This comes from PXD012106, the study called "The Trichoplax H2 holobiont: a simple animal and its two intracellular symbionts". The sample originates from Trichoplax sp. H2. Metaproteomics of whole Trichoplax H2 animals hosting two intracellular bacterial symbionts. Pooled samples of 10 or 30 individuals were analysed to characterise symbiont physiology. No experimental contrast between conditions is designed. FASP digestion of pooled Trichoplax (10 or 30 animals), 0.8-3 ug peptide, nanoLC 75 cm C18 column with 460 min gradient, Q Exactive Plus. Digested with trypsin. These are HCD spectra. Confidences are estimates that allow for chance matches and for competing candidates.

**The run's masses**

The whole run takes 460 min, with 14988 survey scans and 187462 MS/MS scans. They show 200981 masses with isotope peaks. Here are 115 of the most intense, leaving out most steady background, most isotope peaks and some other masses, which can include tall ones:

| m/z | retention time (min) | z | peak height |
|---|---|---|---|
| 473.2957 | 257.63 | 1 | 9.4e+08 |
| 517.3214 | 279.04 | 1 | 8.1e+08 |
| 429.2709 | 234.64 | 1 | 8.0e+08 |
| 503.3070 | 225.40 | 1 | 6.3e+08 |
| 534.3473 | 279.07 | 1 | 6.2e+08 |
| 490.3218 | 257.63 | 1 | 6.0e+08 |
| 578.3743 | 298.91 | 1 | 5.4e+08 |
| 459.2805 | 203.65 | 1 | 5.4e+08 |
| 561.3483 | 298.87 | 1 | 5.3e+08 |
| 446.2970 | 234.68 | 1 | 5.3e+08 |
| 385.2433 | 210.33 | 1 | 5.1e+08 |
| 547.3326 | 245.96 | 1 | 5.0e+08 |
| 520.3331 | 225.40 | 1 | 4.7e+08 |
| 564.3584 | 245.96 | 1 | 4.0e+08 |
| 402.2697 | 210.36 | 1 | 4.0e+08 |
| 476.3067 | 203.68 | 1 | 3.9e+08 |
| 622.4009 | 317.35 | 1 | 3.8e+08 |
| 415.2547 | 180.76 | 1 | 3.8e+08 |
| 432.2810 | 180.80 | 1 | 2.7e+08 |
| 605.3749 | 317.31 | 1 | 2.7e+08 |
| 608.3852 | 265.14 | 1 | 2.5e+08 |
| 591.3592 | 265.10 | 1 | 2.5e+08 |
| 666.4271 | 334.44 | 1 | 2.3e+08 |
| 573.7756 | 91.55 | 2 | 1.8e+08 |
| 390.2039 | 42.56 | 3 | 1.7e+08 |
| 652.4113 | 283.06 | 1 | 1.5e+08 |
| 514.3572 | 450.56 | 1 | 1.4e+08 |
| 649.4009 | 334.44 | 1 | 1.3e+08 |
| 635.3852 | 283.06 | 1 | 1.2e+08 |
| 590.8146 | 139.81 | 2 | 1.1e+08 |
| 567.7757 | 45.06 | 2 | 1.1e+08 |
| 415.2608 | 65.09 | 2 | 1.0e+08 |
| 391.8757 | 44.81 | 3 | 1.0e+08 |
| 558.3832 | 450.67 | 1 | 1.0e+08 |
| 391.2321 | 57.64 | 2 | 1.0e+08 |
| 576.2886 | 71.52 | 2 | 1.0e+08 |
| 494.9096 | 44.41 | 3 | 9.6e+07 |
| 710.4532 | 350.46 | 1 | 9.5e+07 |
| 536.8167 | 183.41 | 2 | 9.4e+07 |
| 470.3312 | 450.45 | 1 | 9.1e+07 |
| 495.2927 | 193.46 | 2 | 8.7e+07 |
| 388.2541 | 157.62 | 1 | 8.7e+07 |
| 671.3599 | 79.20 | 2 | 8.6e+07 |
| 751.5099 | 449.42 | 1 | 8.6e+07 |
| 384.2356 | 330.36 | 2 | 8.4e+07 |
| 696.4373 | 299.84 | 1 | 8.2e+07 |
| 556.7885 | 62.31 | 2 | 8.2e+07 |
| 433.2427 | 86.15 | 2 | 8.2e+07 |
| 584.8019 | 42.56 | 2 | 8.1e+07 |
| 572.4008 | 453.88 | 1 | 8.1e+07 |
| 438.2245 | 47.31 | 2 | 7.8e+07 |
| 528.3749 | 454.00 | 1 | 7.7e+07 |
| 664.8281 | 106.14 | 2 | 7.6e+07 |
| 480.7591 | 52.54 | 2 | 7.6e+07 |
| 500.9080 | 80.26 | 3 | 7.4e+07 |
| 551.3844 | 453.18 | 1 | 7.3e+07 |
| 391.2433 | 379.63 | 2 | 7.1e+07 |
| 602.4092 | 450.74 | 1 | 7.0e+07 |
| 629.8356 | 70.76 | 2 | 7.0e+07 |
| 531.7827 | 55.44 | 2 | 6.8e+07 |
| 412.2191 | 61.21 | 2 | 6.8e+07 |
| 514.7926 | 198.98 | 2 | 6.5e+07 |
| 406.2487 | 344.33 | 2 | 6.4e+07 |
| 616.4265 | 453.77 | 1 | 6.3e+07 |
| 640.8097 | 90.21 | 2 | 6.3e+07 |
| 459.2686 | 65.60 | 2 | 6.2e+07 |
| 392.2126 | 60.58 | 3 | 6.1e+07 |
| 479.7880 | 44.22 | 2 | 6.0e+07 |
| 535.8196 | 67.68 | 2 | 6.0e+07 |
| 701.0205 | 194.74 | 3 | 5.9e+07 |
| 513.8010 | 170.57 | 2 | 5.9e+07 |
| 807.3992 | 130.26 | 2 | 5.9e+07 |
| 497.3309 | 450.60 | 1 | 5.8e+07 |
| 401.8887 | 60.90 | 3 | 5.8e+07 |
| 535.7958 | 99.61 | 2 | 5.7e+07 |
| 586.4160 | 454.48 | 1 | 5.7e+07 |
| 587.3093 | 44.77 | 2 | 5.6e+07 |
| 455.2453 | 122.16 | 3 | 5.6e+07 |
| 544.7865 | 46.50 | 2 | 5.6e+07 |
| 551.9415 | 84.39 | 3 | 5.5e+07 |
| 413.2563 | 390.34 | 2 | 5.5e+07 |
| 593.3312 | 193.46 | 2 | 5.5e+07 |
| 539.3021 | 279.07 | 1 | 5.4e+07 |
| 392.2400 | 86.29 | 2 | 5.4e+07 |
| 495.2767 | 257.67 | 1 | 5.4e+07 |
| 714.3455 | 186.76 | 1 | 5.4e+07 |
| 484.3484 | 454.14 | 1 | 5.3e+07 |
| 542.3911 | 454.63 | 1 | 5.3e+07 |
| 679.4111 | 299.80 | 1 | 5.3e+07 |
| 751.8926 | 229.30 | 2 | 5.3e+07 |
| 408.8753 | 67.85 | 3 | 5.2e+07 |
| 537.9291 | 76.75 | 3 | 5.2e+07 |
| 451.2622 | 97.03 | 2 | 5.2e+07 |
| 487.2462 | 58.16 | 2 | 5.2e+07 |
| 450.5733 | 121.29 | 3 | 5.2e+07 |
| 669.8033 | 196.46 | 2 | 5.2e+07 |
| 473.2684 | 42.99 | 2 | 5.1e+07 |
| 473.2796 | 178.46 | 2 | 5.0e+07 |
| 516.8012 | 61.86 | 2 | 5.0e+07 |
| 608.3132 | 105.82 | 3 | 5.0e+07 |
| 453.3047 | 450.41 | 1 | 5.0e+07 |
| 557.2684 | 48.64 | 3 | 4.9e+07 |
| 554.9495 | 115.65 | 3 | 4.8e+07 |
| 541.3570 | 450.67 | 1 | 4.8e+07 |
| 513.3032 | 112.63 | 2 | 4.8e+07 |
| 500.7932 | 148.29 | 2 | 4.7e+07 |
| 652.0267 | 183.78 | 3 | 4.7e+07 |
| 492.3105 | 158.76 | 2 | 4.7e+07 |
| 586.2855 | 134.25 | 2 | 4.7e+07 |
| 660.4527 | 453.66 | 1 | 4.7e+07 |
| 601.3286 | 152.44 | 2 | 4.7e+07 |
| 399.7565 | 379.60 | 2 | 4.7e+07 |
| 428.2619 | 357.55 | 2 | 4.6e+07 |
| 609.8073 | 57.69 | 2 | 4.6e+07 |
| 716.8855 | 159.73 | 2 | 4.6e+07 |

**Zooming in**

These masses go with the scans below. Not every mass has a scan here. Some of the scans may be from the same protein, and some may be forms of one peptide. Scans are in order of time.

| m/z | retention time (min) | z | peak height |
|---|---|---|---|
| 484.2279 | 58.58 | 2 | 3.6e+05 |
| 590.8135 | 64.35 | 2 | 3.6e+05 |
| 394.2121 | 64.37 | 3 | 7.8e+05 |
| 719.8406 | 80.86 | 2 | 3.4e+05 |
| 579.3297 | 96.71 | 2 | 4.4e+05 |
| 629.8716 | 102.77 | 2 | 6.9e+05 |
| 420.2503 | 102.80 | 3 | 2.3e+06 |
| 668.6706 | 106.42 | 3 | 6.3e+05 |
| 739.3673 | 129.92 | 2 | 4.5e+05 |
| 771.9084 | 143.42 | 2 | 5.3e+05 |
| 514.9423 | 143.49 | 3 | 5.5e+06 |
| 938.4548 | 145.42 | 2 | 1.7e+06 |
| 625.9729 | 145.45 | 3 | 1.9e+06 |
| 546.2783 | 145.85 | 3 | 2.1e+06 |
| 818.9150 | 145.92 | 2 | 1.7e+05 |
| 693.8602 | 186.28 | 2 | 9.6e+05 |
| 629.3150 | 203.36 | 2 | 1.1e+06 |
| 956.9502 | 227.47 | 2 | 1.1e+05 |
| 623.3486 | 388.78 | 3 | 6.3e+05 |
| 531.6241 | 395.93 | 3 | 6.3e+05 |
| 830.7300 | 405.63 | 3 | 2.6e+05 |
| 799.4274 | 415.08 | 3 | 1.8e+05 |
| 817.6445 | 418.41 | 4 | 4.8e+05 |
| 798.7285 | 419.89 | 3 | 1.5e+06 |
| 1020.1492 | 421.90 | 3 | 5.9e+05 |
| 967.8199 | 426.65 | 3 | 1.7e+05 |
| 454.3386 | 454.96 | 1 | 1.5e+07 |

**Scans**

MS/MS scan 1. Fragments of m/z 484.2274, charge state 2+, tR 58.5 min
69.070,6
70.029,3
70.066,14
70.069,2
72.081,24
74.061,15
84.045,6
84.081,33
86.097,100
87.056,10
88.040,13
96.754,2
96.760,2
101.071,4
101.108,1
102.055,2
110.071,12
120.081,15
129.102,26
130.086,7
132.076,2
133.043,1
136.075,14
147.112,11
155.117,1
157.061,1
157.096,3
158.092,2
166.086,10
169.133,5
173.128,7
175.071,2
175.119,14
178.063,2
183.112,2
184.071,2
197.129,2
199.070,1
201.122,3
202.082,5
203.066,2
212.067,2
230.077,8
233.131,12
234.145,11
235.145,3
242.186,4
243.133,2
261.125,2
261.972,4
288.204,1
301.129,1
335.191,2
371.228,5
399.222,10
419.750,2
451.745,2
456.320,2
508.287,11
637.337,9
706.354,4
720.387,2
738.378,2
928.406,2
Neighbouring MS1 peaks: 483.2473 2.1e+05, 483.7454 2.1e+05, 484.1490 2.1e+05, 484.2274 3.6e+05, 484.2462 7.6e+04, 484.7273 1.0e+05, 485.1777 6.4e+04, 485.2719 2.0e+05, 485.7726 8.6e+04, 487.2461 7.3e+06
Peaks accounted for:
175.119: y1+ +R
288.204: y2+ +I
508.287: y4+ +GY
637.337: y5+ +E
738.378: y6+ +T
230.077: b2+ +ND
158.092: y1-NH3+
212.067: b2-H2O+
87.056: a1+
202.082: a2+
74.061: imm(T)
84.045: imm(E-H2O)
86.097: imm(L/I)
88.040: imm(D)
102.055: imm(E)
136.075: imm(Y)
Proposed sequence: NDTEGYIR, 0.99

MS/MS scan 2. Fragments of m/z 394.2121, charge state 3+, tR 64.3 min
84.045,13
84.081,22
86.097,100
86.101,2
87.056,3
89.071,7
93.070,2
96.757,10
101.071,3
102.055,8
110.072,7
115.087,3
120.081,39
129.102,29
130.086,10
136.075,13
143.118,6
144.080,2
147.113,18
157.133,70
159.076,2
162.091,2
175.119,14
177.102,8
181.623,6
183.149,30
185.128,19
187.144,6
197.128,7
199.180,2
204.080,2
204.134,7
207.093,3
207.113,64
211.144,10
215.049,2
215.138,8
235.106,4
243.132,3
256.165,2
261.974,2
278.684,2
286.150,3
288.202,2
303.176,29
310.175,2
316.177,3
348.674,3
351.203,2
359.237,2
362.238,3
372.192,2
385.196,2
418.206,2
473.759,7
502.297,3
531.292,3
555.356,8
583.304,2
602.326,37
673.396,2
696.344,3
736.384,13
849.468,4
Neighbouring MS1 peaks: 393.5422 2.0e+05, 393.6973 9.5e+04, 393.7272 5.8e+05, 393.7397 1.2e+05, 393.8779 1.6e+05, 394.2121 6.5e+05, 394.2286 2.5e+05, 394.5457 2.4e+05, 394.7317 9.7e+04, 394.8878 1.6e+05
Peaks accounted for:
147.113: y1+ +K
362.238: y3+ +SK
181.623: y3++
736.384: y7+
849.468: y8+ +L
473.759: y9++ +P
316.177: y9+++
235.106: b2+ +SF
129.102: y1-H2O+
130.086: y1-NH3+
207.113: a2+
84.081: imm(K-NH3)
86.097: imm(L/I)
120.081: imm(F)
Proposed sequence: SFPLASTDSKK, 0.95

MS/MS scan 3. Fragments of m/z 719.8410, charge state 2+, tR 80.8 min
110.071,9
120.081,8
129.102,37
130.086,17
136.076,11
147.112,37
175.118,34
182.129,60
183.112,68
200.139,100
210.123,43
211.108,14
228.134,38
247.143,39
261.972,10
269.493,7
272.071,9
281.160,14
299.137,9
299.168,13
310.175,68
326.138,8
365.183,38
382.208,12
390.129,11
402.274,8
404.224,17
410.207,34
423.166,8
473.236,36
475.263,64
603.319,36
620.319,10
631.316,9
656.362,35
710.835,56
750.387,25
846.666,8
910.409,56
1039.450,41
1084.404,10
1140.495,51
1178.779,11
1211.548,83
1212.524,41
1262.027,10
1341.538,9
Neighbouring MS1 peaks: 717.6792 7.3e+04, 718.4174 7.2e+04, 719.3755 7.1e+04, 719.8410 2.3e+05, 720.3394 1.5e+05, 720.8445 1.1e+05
Peaks accounted for:
175.118: y1+ +R
404.224: y3+ +TQ
475.263: y4+ +A
603.319: y5+ +Q
750.387: y6+ +F
910.409: y7+ +C[Carbamidomethyl]
1039.450: y8+ +E
1140.495: y9+ +T
1211.548: y10+ +A
228.134: b2+ +QV
299.168: b3+ +A
210.123: b2-H2O+
211.108: b2-NH3+
281.160: b3-H2O+
382.208: b4-H2O+
200.139: a2+
710.835: precursor-H2O++
120.081: imm(F)
Proposed sequence: QVATEC[Carbamidomethyl]FQATQR, 0.99

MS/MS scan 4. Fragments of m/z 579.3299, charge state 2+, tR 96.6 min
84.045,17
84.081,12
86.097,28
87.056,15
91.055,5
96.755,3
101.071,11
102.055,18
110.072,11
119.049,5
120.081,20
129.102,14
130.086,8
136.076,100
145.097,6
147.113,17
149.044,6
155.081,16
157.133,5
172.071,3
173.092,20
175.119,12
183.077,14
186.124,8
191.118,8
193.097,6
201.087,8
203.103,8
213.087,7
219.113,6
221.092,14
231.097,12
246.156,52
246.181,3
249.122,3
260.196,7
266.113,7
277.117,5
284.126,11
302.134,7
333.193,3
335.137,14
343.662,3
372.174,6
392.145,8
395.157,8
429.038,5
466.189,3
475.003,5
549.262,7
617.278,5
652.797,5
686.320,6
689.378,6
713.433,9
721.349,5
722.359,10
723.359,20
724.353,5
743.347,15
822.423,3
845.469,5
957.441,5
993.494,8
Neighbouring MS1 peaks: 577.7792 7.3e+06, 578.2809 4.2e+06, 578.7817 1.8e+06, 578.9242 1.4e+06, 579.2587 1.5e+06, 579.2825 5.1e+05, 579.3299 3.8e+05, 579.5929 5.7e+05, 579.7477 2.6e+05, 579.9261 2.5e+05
Peaks accounted for:
147.113: y1+ +K
689.378: y7+
845.469: y9+ +GV
129.102: y1-H2O+
130.086: y1-NH3+
157.133: a2+
84.045: imm(Q-NH3)
84.081: imm(K-NH3)
86.097: imm(L/I)
101.071: imm(Q)
Proposed sequence: IAQGVSGAVIDK, 0.90
Likely interfering peptide: EATEAFEDVGHSTDAR, charge 3, m/z 578.92; its peaks: y1+ 175.119, b2+ 201.087, y2+ 246.156, b3+ 302.134, y5+ 549.262, y6+ 686.320, y7+ 743.347, y9+ 957.441

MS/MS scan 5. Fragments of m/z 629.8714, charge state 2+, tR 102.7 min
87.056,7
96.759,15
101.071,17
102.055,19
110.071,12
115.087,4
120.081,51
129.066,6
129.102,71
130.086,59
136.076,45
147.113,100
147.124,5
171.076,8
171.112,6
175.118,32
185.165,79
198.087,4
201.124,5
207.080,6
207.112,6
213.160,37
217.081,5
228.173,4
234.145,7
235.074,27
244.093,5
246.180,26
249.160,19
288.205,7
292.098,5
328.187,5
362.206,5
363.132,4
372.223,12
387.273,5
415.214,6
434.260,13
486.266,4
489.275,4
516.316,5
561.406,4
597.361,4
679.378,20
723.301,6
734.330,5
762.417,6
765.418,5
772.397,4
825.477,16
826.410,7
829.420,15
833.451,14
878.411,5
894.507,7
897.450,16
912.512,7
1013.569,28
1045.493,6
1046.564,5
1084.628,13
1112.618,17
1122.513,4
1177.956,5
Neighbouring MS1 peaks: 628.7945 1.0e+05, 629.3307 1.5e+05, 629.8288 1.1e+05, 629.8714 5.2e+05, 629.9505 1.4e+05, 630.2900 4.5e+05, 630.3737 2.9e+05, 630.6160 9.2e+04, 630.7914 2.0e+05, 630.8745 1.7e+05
Peaks accounted for:
147.113: y1+ +K
246.180: y2+ +V
434.260: y4+ +ST
1046.564: y9+
213.160: b2+ +IV
597.361: b5+ +IRD
825.477: b7+ +VE
912.512: b8+ +S
1013.569: b9+ +T
1112.618: b10+ +V
129.102: y1-H2O+
130.086: y1-NH3+
894.507: b8-H2O+
185.165: a2+
1084.628: a10+
201.124: internal-TV
217.081: internal-ES
102.055: imm(E)
Proposed sequence: IVIRDVESTVK, 0.99
Likely interfering peptide: M[Oxidation]SGAAM[Oxidation]YELVR, charge 2, m/z 630.29; its peaks: y1+ 175.118, b2+ 235.074, b3+ 292.098, b4+ 363.132, y4+ 516.316, y5+ 679.378, y6+ 826.410, y7+ 897.450

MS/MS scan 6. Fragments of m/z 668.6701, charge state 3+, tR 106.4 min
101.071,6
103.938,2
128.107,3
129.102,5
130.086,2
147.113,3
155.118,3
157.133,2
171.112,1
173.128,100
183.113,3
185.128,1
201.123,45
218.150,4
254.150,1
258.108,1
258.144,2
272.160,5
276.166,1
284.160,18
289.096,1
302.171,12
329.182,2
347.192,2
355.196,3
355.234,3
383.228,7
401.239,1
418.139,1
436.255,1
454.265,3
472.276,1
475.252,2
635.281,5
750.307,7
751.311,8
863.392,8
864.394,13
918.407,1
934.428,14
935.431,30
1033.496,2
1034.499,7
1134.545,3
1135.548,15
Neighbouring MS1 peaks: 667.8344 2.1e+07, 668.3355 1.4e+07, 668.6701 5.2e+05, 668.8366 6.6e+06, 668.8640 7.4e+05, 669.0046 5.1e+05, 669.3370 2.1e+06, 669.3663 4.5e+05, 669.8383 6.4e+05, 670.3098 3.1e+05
Peaks accounted for: nothing assigned
Proposed sequence: unknown

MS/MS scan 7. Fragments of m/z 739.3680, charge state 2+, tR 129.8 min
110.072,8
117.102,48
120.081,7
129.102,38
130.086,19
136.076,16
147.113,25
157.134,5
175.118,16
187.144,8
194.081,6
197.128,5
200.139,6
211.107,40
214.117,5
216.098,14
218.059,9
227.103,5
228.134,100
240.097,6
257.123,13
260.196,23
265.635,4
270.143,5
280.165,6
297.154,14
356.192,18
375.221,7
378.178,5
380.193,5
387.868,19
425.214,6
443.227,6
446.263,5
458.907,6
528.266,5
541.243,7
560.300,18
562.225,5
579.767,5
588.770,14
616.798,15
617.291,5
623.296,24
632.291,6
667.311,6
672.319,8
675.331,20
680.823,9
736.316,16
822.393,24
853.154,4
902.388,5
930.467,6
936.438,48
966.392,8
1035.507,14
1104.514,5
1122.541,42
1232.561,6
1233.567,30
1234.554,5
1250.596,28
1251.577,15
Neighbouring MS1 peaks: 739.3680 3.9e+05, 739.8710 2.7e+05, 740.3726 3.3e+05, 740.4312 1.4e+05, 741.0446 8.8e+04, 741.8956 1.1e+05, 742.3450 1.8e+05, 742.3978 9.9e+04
Peaks accounted for:
147.113: y1+ +K
260.196: y2+ +L
375.221: y3+ +D
446.263: y4+ +A
560.300: y5+ +N
675.331: y6+ +D
822.393: y7+ +F
936.438: y8+ +N
1035.507: y9+ +V
1122.541: y10+ +S
1250.596: y11+ +Q
228.134: b2+ +VQ
356.192: b3+ +Q
443.227: b4+ +S
129.102: y1-H2O+
130.086: y1-NH3+
1104.514: y10-H2O+
1233.567: y11-NH3+
616.798: y11-H2O++
617.291: y11-NH3++
680.823: y12-H2O++
211.107: b2-NH3+
425.214: b4-H2O+
200.139: a2+
214.117: internal-VN
216.098: internal-QS
257.123: internal-QQ
120.081: imm(F)
Proposed sequence: VQQSVNFDNADLK, 0.99

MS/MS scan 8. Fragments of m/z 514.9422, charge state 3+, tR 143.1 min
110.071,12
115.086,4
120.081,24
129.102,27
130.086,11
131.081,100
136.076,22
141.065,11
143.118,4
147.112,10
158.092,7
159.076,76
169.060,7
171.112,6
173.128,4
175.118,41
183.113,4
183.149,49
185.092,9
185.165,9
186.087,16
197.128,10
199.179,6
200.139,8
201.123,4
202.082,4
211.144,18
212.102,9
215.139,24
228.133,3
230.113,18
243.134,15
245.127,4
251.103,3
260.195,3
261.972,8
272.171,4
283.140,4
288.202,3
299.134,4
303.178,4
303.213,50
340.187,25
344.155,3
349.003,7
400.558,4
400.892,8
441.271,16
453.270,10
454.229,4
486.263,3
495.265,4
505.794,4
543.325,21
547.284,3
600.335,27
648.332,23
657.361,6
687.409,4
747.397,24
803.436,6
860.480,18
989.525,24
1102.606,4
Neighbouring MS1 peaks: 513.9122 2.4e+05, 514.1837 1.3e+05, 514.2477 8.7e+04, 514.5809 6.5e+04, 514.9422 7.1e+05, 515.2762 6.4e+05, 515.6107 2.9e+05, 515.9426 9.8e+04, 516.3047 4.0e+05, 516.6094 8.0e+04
Peaks accounted for:
175.118: y1+ +R
303.213: y2+ +K
547.284: y4+ +ED
648.332: y5+ +T
747.397: y6+ +V
860.480: y7+ +I
989.525: y8+ +E
495.265: y8++
1102.606: y9+ +I
600.335: y10++ +P
657.361: y11++ +N
159.076: b2+ +SA
230.113: b3+ +A
344.155: b4+ +N
158.092: y1-NH3+
486.263: y8-H2O++
141.065: b2-H2O+
212.102: b3-H2O+
131.081: a2+
173.128: internal-VT-CO
183.113: internal-VT-H2O
183.149: internal-PI-CO
186.087: internal-AN
201.123: internal-VT
211.144: internal-PI
215.139: internal-IE-CO
243.134: internal-IE
283.140: internal-ANP
340.187: internal-PIE
453.270: internal-PIEI
454.229: internal-NPIE
Proposed sequence: SAANPIEIVTEDKR, 0.99

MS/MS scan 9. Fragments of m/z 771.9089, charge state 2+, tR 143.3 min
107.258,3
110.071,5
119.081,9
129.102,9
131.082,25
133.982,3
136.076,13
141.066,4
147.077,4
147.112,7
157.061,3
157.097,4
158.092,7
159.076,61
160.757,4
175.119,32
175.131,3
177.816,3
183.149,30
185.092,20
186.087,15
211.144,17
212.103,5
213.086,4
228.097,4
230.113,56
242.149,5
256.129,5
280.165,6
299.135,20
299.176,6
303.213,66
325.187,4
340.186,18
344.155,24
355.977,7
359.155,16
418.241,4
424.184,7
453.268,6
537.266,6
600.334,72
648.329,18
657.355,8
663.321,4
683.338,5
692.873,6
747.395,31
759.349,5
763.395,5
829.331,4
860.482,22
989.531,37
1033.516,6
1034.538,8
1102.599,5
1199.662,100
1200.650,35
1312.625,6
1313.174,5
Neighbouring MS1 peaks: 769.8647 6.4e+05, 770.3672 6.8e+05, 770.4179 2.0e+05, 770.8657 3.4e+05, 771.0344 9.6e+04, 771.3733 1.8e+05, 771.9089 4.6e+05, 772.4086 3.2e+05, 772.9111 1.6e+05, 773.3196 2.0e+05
Same neutral mass as scan 8, at another charge and at about the same time. Recurring here: scan 8's y2+, y5+, y6+, y7+, y8+, y9+, y10++ and y11++.
Peaks accounted for:
175.119: y1+ +R
303.213: y2+ +K
418.241: y3+ +D
648.329: y5+ +TE
747.395: y6+ +V
860.482: y7+ +I
989.531: y8+ +E
1102.599: y9+ +I
1199.662: y10+ +P
600.334: y10++
657.355: y11++ +N
692.873: y12++ +A
159.076: b2+ +SA
230.113: b3+ +A
344.155: b4+ +N
683.338: b7+ +PIE
158.092: y1-NH3+
141.066: b2-H2O+
212.103: b3-H2O+
424.184: b5-NH3+
537.266: b6-NH3+
131.082: a2+
763.395: precursor-NH3++
183.149: internal-PI-CO
186.087: internal-AN
211.144: internal-PI
325.187: internal-NPI
340.186: internal-PIE
453.268: internal-PIEI
Proposed sequence: SAANPIEIVTEDKR, 0.99

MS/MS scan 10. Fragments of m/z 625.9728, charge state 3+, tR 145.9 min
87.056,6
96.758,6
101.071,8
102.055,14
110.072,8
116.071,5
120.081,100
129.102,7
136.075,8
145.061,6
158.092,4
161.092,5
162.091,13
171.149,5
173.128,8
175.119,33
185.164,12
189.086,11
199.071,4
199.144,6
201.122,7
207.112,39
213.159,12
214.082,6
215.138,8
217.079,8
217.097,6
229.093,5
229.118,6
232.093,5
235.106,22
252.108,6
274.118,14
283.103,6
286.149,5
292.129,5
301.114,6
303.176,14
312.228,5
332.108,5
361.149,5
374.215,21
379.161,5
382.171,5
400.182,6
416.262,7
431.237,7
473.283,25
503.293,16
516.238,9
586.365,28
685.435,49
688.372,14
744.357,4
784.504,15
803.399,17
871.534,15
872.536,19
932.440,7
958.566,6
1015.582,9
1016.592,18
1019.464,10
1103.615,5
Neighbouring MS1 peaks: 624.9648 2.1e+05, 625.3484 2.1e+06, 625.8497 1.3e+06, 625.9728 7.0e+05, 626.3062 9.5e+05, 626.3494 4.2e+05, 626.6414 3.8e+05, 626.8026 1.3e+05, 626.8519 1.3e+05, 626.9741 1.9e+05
Peaks accounted for:
175.119: y1+ +R
303.176: y2+ +Q
416.262: y3+ +L
503.293: y4+ +S
688.372: y6+ +GQ
803.399: y7+ +D
932.440: y8+ +E
1019.464: y9+ +S
189.086: b2+ +ST
516.238: b5+ +NNV
744.357: b7+ +VE
158.092: y1-NH3+
286.149: y2-NH3+
161.092: a2+
87.056: imm(N)
101.071: imm(Q)
102.055: imm(E)
Proposed sequence: STNNVVEISEDGQSLQR, 0.99
Likely interfering peptide: FSGSSVVIVAQR, charge 2, m/z 625.35; its peaks: b2+ 235.106, b3+ 292.129, y3+ 374.215, b4+ 379.161, y4+ 473.283, y5+ 586.365, y6+ 685.435, y7+ 784.504, y8+ 871.534, y9+ 958.566, y10+ 1015.582

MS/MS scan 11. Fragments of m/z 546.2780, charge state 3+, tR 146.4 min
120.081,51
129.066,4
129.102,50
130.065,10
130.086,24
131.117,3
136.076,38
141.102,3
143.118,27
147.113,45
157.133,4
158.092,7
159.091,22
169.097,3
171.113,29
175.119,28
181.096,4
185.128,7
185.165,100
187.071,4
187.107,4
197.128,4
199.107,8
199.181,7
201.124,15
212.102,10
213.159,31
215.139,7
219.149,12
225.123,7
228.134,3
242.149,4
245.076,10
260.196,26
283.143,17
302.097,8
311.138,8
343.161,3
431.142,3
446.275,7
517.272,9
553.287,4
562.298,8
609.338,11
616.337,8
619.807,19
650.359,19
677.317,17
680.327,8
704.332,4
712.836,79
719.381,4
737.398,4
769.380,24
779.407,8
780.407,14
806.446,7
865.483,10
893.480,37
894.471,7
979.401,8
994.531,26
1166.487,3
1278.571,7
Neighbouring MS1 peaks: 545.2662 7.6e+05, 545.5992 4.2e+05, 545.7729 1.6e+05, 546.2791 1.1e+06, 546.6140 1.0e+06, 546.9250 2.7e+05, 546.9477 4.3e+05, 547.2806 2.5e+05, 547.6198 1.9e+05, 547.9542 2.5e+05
Peaks accounted for:
147.113: y1+ +K
260.196: y2+ +I
446.275: y3+ +W
609.338: y4+ +Y
737.398: y5+ +Q
865.483: y6+ +K
994.531: y7+ +E
619.807: y9++ +DE
677.317: y10++ +D
712.836: y11++ +A
769.380: y12++ +L
213.159: b2+ +VL
129.102: y1-H2O+
130.086: y1-NH3+
553.287: y8-H2O++
185.165: a2+
157.133: internal-LA-CO
185.128: internal-LA
187.071: internal-AD
245.076: internal-DE
302.097: internal-ADD
431.142: internal-ADDE
136.076: imm(Y)
159.091: imm(W)
Proposed sequence: VLADDEEKQYWIK, 0.99

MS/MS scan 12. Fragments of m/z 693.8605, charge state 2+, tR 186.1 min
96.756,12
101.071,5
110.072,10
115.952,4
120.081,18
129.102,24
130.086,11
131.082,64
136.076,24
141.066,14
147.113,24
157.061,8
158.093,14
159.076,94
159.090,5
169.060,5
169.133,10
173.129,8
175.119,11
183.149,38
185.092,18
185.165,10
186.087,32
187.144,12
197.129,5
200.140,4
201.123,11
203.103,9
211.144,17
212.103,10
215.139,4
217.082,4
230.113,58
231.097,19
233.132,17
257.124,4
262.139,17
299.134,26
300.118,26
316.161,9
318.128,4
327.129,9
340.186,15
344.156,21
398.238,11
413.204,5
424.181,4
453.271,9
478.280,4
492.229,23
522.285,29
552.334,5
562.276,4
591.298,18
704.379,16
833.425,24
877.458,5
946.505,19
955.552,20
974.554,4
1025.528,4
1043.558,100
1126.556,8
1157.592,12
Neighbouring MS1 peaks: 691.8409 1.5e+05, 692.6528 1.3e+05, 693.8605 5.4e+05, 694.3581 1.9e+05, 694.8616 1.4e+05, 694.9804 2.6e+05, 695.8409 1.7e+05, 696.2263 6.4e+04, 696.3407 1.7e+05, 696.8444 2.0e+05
Relative to scan 9, this peptide measures about 156.10 Da lighter. The peaks in common include that scan's b2+, b3+ and b4+. Shifted by that mass: scan 9's y2+ to 147.113 (y1+ here), y3+ to 262.139 (y2+ here), y5+ to 492.229 (y4+ here), y6+ to 591.298 (y5+ here), y7+ to 704.379 (y6+ here).
Peaks accounted for:
147.113: y1+ +K
262.139: y2+ +D
492.229: y4+ +TE
591.298: y5+ +V
704.379: y6+ +I
833.425: y7+ +E
946.505: y8+ +I
1043.558: y9+ +P
522.285: y9++
1157.592: y10+ +N
159.076: b2+ +SA
230.113: b3+ +A
344.156: b4+ +N
129.102: y1-H2O+
130.086: y1-NH3+
141.066: b2-H2O+
212.103: b3-H2O+
327.129: b4-NH3+
424.181: b5-NH3+
131.082: a2+
316.161: a4+
158.093: internal-AN-CO
173.129: internal-VT-CO
183.149: internal-PI-CO
186.087: internal-AN
201.123: internal-VT
203.103: internal-TE-CO
211.144: internal-PI
231.097: internal-TE
257.124: internal-AAN
340.186: internal-PIE
453.271: internal-PIEI
552.334: internal-PIEIV
Proposed sequence: SAANPIEIVTEDK, 0.99

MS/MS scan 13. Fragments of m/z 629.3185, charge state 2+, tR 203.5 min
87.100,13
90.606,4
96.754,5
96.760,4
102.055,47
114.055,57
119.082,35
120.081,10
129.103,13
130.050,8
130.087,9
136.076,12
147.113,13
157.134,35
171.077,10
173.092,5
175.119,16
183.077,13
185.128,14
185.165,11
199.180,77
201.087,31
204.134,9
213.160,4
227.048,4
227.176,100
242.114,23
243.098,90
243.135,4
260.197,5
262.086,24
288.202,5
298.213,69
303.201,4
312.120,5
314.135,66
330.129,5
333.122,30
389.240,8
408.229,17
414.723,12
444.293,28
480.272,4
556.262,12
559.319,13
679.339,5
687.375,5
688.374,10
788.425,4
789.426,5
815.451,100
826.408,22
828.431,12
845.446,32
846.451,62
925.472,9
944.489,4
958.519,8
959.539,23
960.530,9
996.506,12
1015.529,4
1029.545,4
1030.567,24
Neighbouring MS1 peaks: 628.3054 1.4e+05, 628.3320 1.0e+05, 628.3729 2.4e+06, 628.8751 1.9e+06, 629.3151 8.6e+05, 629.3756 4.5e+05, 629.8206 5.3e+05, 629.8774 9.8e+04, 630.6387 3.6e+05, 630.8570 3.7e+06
Peaks accounted for:
147.113: y1+ +K
260.197: y2+ +L
389.240: y3+ +E
815.451: y7+
408.229: y7++
944.489: y8+ +E
1015.529: y9+ +A
114.055: b1+ +[Acetyl]-A
243.098: b2+ +E
314.135: b3+ +A
129.103: y1-H2O+
130.087: y1-NH3+
312.120: internal-EAE-H2O
330.129: internal-EAE
556.262: internal-PSELE
102.055: imm(E)
Proposed sequence: [Acetyl]-AEAEPSELELK, 0.90
Likely interfering peptide: TC[Carbamidomethyl]AVFGFGDVGK, charge 2, m/z 629.30; its peaks: y2+ 204.134, b2+ 262.086, y3+ 303.201, b3+ 333.122, y7+ 679.339, y8+ 826.408, y9+ 925.472

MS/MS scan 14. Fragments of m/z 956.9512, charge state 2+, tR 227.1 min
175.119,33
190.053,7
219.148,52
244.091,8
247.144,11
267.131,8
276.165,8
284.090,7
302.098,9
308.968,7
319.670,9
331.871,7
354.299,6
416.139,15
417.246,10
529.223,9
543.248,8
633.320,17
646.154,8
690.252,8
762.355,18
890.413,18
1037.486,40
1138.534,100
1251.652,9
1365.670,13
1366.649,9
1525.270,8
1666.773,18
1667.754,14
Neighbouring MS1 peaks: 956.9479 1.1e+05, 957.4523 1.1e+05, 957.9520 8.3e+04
Peaks accounted for:
175.119: y1+ +R
417.246: y3+ +LE
633.320: y5+ +SE
762.355: y6+ +E
890.413: y7+ +Q
1037.486: y8+ +F
1138.534: y9+ +T
1365.670: y11+ +NI
1666.773: y14+ +N[Deamidated]GE
247.144: b2+ +FV
219.148: a2+
244.091: internal-EN
284.090: internal-N[Deamidated]GE-H2O
302.098: internal-N[Deamidated]GE
416.139: internal-N[Deamidated]GEN
Proposed sequence: FVN[Deamidated]GENITFQESELER, 0.85; or FVNGEN[Deamidated]ITFQESELER, 0.05

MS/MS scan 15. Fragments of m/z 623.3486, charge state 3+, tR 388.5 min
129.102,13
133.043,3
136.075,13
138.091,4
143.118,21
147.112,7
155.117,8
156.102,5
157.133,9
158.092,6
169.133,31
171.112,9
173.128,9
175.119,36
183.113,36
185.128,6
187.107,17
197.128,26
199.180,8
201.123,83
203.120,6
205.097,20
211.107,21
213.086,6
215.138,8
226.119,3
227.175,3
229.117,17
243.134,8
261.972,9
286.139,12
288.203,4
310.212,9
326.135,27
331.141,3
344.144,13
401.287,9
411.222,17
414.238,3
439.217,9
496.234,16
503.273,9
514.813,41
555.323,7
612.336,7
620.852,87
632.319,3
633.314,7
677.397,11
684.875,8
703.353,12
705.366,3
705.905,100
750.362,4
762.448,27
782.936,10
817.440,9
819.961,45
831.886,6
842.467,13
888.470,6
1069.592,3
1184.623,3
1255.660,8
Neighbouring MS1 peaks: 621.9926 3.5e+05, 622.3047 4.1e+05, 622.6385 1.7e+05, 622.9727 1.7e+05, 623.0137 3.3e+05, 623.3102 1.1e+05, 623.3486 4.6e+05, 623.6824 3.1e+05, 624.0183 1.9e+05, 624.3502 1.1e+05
Peaks accounted for:
147.112: y1+ +K
555.323: y5+
842.467: y8+ +SSI
1069.592: y11+ +GGI
1184.623: y12+ +D
1255.660: y13+ +A
684.875: y14++ +I
782.936: y16++ +PV
205.097: b2+ +FG
129.102: y1-H2O+
Proposed sequence: FGVPVIADGGISSIGHITK, 0.90; or EVDIGIPDATGRLEILR with an M+1 precursor, 0.05
More than one peptide fits the precursor and some of the fragments.

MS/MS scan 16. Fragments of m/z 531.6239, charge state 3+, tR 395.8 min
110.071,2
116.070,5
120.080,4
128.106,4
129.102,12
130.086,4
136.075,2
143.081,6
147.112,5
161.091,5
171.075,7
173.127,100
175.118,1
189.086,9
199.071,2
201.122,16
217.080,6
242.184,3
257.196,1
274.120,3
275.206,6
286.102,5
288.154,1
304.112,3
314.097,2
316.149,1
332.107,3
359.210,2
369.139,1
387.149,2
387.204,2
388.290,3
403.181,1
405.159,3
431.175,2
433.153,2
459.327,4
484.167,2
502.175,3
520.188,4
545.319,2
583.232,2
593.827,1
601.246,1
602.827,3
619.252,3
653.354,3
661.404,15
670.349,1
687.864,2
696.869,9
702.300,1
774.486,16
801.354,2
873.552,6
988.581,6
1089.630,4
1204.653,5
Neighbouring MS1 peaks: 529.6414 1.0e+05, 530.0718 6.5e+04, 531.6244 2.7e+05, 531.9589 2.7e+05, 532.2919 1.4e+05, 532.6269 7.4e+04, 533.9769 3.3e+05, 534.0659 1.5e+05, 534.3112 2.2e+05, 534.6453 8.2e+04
Peaks accounted for:
147.112: y1+ +K
275.206: y2+ +K
388.290: y3+ +L
459.327: y4+ +A
661.404: y6+ +MA
774.486: y7+ +I
873.552: y8+ +V
988.581: y9+ +D
1089.630: y10+ +T
545.319: y10++
1204.653: y11+ +D
602.827: y11++
653.354: y12++ +T
696.869: y13++ +S
201.122: b2+ +SL
288.154: b3+ +S
129.102: y1-H2O+
130.086: y1-NH3+
257.196: y2-H2O+
593.827: y11-H2O++
687.864: y13-H2O++
801.354: b8-H2O+
173.127: a2+
143.081: internal-AA
161.091: internal-ST-CO
171.075: internal-ST-H2O
189.086: internal-ST
199.071: internal-TD-H2O
217.080: internal-TD
242.184: internal-LK
274.120: internal-MAA
286.102: internal-STD-H2O
304.112: internal-STD
314.097: internal-DTD-H2O
316.149: internal-TDV
332.107: internal-DTD
387.204: internal-IMAA
405.159: internal-STDT
431.175: internal-DTDV
433.153: internal-TDTD
Proposed sequence: SLSTDTDVIMAALKK, 0.99

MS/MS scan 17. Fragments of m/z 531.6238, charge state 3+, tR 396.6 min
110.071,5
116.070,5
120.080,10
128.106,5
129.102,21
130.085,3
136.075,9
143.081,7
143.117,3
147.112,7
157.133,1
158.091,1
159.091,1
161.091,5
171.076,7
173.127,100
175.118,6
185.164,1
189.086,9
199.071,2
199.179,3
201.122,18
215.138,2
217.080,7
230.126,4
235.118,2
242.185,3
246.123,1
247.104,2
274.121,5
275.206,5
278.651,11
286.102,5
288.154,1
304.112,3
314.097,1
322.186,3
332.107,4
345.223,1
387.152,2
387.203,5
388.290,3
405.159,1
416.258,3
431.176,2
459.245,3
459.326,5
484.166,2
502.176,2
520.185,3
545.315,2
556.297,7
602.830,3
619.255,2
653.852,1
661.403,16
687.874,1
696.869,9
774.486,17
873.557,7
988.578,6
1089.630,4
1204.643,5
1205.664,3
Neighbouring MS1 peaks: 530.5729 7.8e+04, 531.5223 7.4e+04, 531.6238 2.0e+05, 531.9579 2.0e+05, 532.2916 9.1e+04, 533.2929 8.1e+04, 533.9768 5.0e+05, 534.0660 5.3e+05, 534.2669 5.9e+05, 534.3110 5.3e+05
Same precursor as scan 16. Shared peaks include that scan's y7+, y8+, y9+, y10+, y10++, y11+, y11++ and y13++.
Peaks accounted for:
147.112: y1+ +K
275.206: y2+ +K
388.290: y3+ +L
459.326: y4+ +A
661.403: y6+ +MA
774.486: y7+ +I
873.557: y8+ +V
988.578: y9+ +D
1089.630: y10+ +T
545.315: y10++
1204.643: y11+ +D
602.830: y11++
696.869: y13++ +ST
201.122: b2+ +SL
288.154: b3+ +S
129.102: y1-H2O+
130.085: y1-NH3+
173.127: a2+
143.081: internal-AA
161.091: internal-ST-CO
171.076: internal-ST-H2O
189.086: internal-ST
199.071: internal-TD-H2O
217.080: internal-TD
242.185: internal-LK
274.121: internal-MAA
286.102: internal-STD-H2O
304.112: internal-STD
314.097: internal-DTD-H2O
332.107: internal-DTD
387.203: internal-IMAA
405.159: internal-STDT
431.176: internal-DTDV
Proposed sequence: SLSTDTDVIMAALKK, 0.99

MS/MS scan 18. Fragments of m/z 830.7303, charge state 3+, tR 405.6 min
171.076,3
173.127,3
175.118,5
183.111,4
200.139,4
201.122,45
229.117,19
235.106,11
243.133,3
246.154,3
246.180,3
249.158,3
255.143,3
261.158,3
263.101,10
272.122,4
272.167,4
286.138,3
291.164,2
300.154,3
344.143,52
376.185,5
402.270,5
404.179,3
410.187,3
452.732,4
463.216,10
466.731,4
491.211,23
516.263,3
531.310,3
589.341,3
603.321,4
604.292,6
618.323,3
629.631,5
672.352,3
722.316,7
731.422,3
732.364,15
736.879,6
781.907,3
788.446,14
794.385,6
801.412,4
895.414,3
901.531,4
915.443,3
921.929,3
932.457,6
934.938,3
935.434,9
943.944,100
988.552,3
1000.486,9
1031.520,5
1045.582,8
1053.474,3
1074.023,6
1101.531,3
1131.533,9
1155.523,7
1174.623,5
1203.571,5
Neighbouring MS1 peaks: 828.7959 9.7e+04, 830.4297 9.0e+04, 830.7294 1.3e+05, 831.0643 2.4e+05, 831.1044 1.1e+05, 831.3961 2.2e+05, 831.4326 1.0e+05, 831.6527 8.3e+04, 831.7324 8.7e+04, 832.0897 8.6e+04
Peaks accounted for:
175.118: y1+ +R
272.167: y2+ +P
603.321: y5+ +VMT
732.364: y6+ +E
672.352: y11++
736.879: y12++ +E
794.385: y13++ +D
895.414: y15++ +SD
943.944: y16++ +P
1000.486: y17++ +L
1074.023: y18++ +F
1131.533: y19++ +D
229.117: b2+ +DI
344.143: b3+ +D
491.211: b4+ +F
604.292: b5+ +L
255.143: y2-NH3+
934.938: y16-H2O++
935.434: b16-H2O++
201.122: a2+
463.216: a4+
235.106: internal-DF-CO
261.158: internal-FL
263.101: internal-DF
376.185: internal-IDF
Proposed sequence: DIDFLPSDDENRLLDEVMTPR, 0.99

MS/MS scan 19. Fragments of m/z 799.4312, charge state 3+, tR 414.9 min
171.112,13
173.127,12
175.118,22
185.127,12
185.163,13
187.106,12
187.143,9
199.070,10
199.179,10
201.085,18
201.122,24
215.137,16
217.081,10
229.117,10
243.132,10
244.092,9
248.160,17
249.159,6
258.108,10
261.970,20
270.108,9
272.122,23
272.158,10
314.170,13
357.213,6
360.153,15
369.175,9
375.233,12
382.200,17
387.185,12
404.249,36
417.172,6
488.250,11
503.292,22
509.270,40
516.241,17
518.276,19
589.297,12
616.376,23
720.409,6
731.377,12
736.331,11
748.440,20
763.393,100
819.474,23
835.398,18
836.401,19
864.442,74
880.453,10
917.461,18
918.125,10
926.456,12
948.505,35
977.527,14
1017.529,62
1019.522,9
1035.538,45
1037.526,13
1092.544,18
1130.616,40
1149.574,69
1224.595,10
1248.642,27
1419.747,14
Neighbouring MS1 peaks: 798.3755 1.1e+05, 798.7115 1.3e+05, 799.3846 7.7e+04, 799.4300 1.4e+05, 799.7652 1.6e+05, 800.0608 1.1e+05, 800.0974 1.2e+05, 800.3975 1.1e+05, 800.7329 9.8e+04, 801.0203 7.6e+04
Peaks accounted for:
248.160: y2+ +TK
404.249: y4+ +GV
763.393: y7+ +PFD
382.200: y7++
864.442: y8+ +T
977.527: y9+ +I
1092.544: y10+ +D
1149.574: y11+ +G
1248.642: y12+ +V
171.112: b2+ +VA
748.440: b7+
819.474: b8+ +A
948.505: b9+ +E
1035.538: b10+ +S
518.276: b10++
1419.747: b14+
1017.529: b10-H2O+
509.270: b10-H2O++
1130.616: b11-H2O+
173.127: internal-SI-CO
185.127: internal-AI
187.143: internal-IT-CO
199.070: internal-ES-H2O
201.085: internal-AE
201.122: internal-SI
215.137: internal-IT
217.081: internal-ES
229.117: internal-DL
272.122: internal-VGD
314.170: internal-LAE
357.213: internal-SIVG
360.153: internal-PFD
387.185: internal-GDIT
417.172: internal-PFDG
516.241: internal-PFDGV
Proposed sequence: VAIVHDLAESIVGDITPFDGVTK, 0.99

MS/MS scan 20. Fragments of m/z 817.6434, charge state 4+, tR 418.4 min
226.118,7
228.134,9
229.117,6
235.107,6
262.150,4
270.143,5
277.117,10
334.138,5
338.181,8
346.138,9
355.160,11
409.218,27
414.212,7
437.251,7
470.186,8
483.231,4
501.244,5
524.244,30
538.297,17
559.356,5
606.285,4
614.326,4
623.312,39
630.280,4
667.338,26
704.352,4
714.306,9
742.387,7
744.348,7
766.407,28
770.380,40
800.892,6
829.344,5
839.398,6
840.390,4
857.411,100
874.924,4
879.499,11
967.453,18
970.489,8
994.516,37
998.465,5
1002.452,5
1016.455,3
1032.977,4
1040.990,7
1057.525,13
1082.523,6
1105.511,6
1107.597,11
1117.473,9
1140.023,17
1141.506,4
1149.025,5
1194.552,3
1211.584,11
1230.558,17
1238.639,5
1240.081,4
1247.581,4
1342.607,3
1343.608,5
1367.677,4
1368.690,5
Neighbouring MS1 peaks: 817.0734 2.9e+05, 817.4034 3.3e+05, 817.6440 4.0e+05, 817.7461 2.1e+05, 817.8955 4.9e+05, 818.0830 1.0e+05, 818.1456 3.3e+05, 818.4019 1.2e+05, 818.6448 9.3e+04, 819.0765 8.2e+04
Peaks accounted for:
262.150: y2+ +SR
409.218: y3+ +F
524.244: y4+ +D
623.312: y5+ +V
770.380: y6+ +F
857.411: y7+ +S
970.489: y8+ +I
1057.525: y9+ +S
1002.452: b9+
1117.473: b10+ +D
1230.558: b11+ +L
744.348: b13++ +KE
800.892: b14++ +I
967.453: b17++ +FGE
1040.990: b18++ +F
1105.511: b19++ +E
1149.025: b20++ +S
606.285: y5-NH3+
839.398: y7-H2O+
840.390: y7-NH3+
1140.023: b20-H2O++
1240.081: b22-H2O++
229.117: internal-DL
235.107: internal-SF
277.117: internal-EF
334.138: internal-FGE
Proposed sequence: DVGEQTSREDLKEIFGEFESISFVDFSR with an M+1 precursor, 0.99

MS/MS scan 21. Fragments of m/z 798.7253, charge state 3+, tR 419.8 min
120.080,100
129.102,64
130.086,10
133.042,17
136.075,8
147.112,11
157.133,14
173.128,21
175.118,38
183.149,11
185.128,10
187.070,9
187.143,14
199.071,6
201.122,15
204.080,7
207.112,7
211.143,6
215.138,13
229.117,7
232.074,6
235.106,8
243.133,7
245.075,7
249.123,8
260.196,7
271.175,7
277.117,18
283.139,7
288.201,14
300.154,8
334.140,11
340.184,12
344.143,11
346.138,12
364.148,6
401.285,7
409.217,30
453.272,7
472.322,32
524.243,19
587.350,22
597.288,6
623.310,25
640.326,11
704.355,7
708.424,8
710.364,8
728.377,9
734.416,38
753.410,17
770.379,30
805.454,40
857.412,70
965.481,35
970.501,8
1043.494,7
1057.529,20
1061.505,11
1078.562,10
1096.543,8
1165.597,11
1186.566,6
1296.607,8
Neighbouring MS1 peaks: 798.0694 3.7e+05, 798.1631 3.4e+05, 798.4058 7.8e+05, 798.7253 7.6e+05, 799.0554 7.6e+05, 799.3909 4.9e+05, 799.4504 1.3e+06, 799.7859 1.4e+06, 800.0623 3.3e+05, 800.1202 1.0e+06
Peaks accounted for:
175.118: y1+ +R
409.217: y3+ +FS
524.243: y4+ +D
623.310: y5+ +V
770.379: y6+ +F
857.412: y7+ +S
970.501: y8+ +I
1057.529: y9+ +S
1186.566: y10+ +E
245.075: b2+ +ED
728.377: b6+
1061.505: b9+ +FGE
597.288: b5-H2O+
710.364: b6-H2O+
1043.494: b9-H2O+
334.140: internal-FGE
346.138: internal-FES-H2O
364.148: internal-FES
120.080: imm(F)
Proposed sequence: EDLKEIFGEFESISFVDFSR, 0.99

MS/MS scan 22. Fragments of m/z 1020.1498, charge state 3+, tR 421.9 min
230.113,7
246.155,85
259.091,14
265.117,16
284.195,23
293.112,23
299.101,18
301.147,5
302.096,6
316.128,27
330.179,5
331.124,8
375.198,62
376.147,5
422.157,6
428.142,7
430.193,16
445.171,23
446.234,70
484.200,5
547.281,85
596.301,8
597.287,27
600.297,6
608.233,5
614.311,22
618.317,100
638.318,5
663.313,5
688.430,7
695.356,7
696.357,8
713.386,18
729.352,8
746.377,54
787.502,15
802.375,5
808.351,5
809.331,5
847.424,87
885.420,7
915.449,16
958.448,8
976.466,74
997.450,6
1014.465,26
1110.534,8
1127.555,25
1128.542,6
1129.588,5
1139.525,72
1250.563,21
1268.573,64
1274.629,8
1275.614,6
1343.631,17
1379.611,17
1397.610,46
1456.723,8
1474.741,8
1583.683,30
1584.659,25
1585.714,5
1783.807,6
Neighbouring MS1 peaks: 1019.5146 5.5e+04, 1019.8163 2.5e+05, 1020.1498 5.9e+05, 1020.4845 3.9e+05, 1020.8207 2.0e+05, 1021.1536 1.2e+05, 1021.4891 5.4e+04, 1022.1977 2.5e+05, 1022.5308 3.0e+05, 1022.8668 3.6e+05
Peaks accounted for:
246.155: y2+ +AR
375.198: y3+ +E
446.234: y4+ +A
547.281: y5+ +T
618.317: y6+ +A
746.377: y7+ +Q
847.424: y8+ +T
976.466: y9+ +E
1139.525: y10+ +Y
1268.573: y11+ +E
1397.610: y12+ +E
301.147: y6-NH3++
729.352: y7-NH3+
958.448: y9-H2O+
1250.563: y11-H2O+
1379.611: y12-H2O+
1014.465: precursor-NH3+++
230.113: internal-TQ
259.091: internal-EE
265.117: internal-EY-CO
284.195: internal-ALV
293.112: internal-EY
422.157: internal-EEY
430.193: internal-ETQA
Proposed sequence: MEKEAMQSIKALVSN[Deamidated]EEYETQATAEAR, 0.70; or MEKEAMQ[Deamidated]SIKALVSNEEYETQATAEAR, 0.10; or MEKEAMQSIKALVSNEEYETQATAEAR with an M+1 precursor, 0.05
Deamidation and a 13C precursor both add about 1 Da.

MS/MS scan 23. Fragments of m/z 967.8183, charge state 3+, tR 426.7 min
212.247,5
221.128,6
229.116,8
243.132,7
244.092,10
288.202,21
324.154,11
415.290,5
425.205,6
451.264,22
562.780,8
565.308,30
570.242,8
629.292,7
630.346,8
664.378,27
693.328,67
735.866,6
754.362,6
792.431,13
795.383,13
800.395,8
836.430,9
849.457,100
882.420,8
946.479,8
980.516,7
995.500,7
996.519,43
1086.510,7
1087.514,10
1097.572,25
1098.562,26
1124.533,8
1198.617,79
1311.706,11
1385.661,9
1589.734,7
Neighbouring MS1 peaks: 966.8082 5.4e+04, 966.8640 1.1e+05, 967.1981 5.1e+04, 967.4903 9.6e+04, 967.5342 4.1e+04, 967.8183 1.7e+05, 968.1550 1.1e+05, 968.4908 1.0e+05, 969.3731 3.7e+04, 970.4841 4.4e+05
Peaks accounted for:
288.202: y2+ +IR
451.264: y3+ +Y
565.308: y4+ +N
664.378: y5+ +V
792.431: y6+ +Q
849.457: y7+ +G
996.519: y8+ +F
1097.572: y9+ +T
1198.617: y10+ +T
1311.706: y11+ +I
629.292: b6+
1086.510: b10+
1589.734: b14+
243.132: internal-LE
244.092: internal-EN
324.154: internal-PPE
425.205: internal-PPET
1087.514: b10+ M+1
Proposed sequence: GFPPETSLEQIENFITTFGQVNYIR with an M+1 precursor, 0.95

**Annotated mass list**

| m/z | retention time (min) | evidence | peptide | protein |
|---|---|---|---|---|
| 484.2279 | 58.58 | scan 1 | NDTEGYIR | Lupus La protein (B3RRE9) |
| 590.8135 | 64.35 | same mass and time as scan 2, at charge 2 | SFPLASTDSKK | Inosine-5'-monophosphate dehydrogenase (B3RXY8) |
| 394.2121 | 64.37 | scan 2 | SFPLASTDSKK | Inosine-5'-monophosphate dehydrogenase (B3RXY8) |
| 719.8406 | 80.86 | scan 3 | QVATEC[Carbamidomethyl]FQATQR | Uncharacterized protein (B3S1E0) |
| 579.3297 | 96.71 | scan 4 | IAQGVSGAVIDK | Inosine-5'-monophosphate dehydrogenase (B3RXY8) |
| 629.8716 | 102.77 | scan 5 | IVIRDVESTVK | Lupus La protein (B3RRE9) |
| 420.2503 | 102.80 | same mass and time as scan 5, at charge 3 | IVIRDVESTVK | Lupus La protein (B3RRE9) |
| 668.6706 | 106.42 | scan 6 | not assigned | - |
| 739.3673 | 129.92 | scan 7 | VQQSVNFDNADLK | Uncharacterized protein (B3S1E0) |
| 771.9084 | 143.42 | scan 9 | SAANPIEIVTEDKR | Lupus La protein (B3RRE9) |
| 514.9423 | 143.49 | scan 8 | SAANPIEIVTEDKR | Lupus La protein (B3RRE9) |
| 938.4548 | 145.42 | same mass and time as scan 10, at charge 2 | STNNVVEISEDGQSLQR | Lupus La protein (B3RRE9) |
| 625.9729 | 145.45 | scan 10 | STNNVVEISEDGQSLQR | Lupus La protein (B3RRE9) |
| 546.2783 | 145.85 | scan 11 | VLADDEEKQYWIK | Lupus La protein (B3RRE9) |
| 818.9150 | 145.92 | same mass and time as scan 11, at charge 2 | VLADDEEKQYWIK | Lupus La protein (B3RRE9) |
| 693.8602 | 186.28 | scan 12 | SAANPIEIVTEDK | Lupus La protein (B3RRE9) |
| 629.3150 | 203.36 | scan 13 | [Acetyl]-AEAEPSELELK | Lupus La protein (B3RRE9) |
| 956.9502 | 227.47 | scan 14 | FVN[Deamidated]GENITFQESELER | Lupus La protein (B3RRE9) |
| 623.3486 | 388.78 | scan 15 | FGVPVIADGGISSIGHITK | Inosine-5'-monophosphate dehydrogenase (B3RXY8) |
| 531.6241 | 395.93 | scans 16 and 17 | SLSTDTDVIMAALKK | Lupus La protein (B3RRE9) |
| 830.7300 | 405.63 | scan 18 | DIDFLPSDDENRLLDEVMTPR | Inosine-5'-monophosphate dehydrogenase (B3RXY8) |
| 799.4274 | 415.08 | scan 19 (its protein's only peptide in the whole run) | VAIVHDLAESIVGDITPFDGVTK | 5'-deoxynucleotidase HDDC2 (B3SA48) (rests on one peptide) |
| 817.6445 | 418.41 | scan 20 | DVGEQTSREDLKEIFGEFESISFVDFSR with an M+1 precursor | Lupus La protein (B3RRE9) |
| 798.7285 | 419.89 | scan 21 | EDLKEIFGEFESISFVDFSR | Lupus La protein (B3RRE9) |
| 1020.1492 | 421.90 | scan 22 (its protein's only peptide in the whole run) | MEKEAMQSIKALVSN[Deamidated]EEYETQATAEAR (uncertain) | 5'-deoxynucleotidase HDDC2 (B3SA48) (rests on one peptide) |
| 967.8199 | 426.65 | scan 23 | GFPPETSLEQIENFITTFGQVNYIR with an M+1 precursor | Lupus La protein (B3RRE9) |
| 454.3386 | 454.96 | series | probably an ethoxylated polymer, in a series with steps of C2H4O | - |

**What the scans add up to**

- Scans 1, 5, 8, 9, 10, 11, 12, 13, 14, 16, 17, 20, 21 and 23: 12 peptides of Lupus La protein (TRIADDRAFT_54211, B3RRE9, Trichoplax adhaerens). These scans cover residues 2-12, 19-64, 76-100, 126-141, 214-249 and 271-294 of its 351 residues.
- Scans 2, 4, 15 and 18: 4 peptides of Inosine-5'-monophosphate dehydrogenase (TRIADDRAFT_50297, B3RXY8, Trichoplax adhaerens). These scans cover residues 161-181, 231-241, 356-374 and 437-448 of its 512 residues.
- Scans 3 and 7: 2 peptides of Uncharacterized protein (TRIADDRAFT_57796, B3S1E0, Trichoplax adhaerens). These scans cover residues 245-256 and 341-353 of its 375 residues.
- Scans 19 and 22: 2 peptides of 5'-deoxynucleotidase HDDC2 (TRIADDRAFT_61133, B3SA48, Trichoplax adhaerens). These scans cover residues 65-87 and 93-119 of its 178 residues.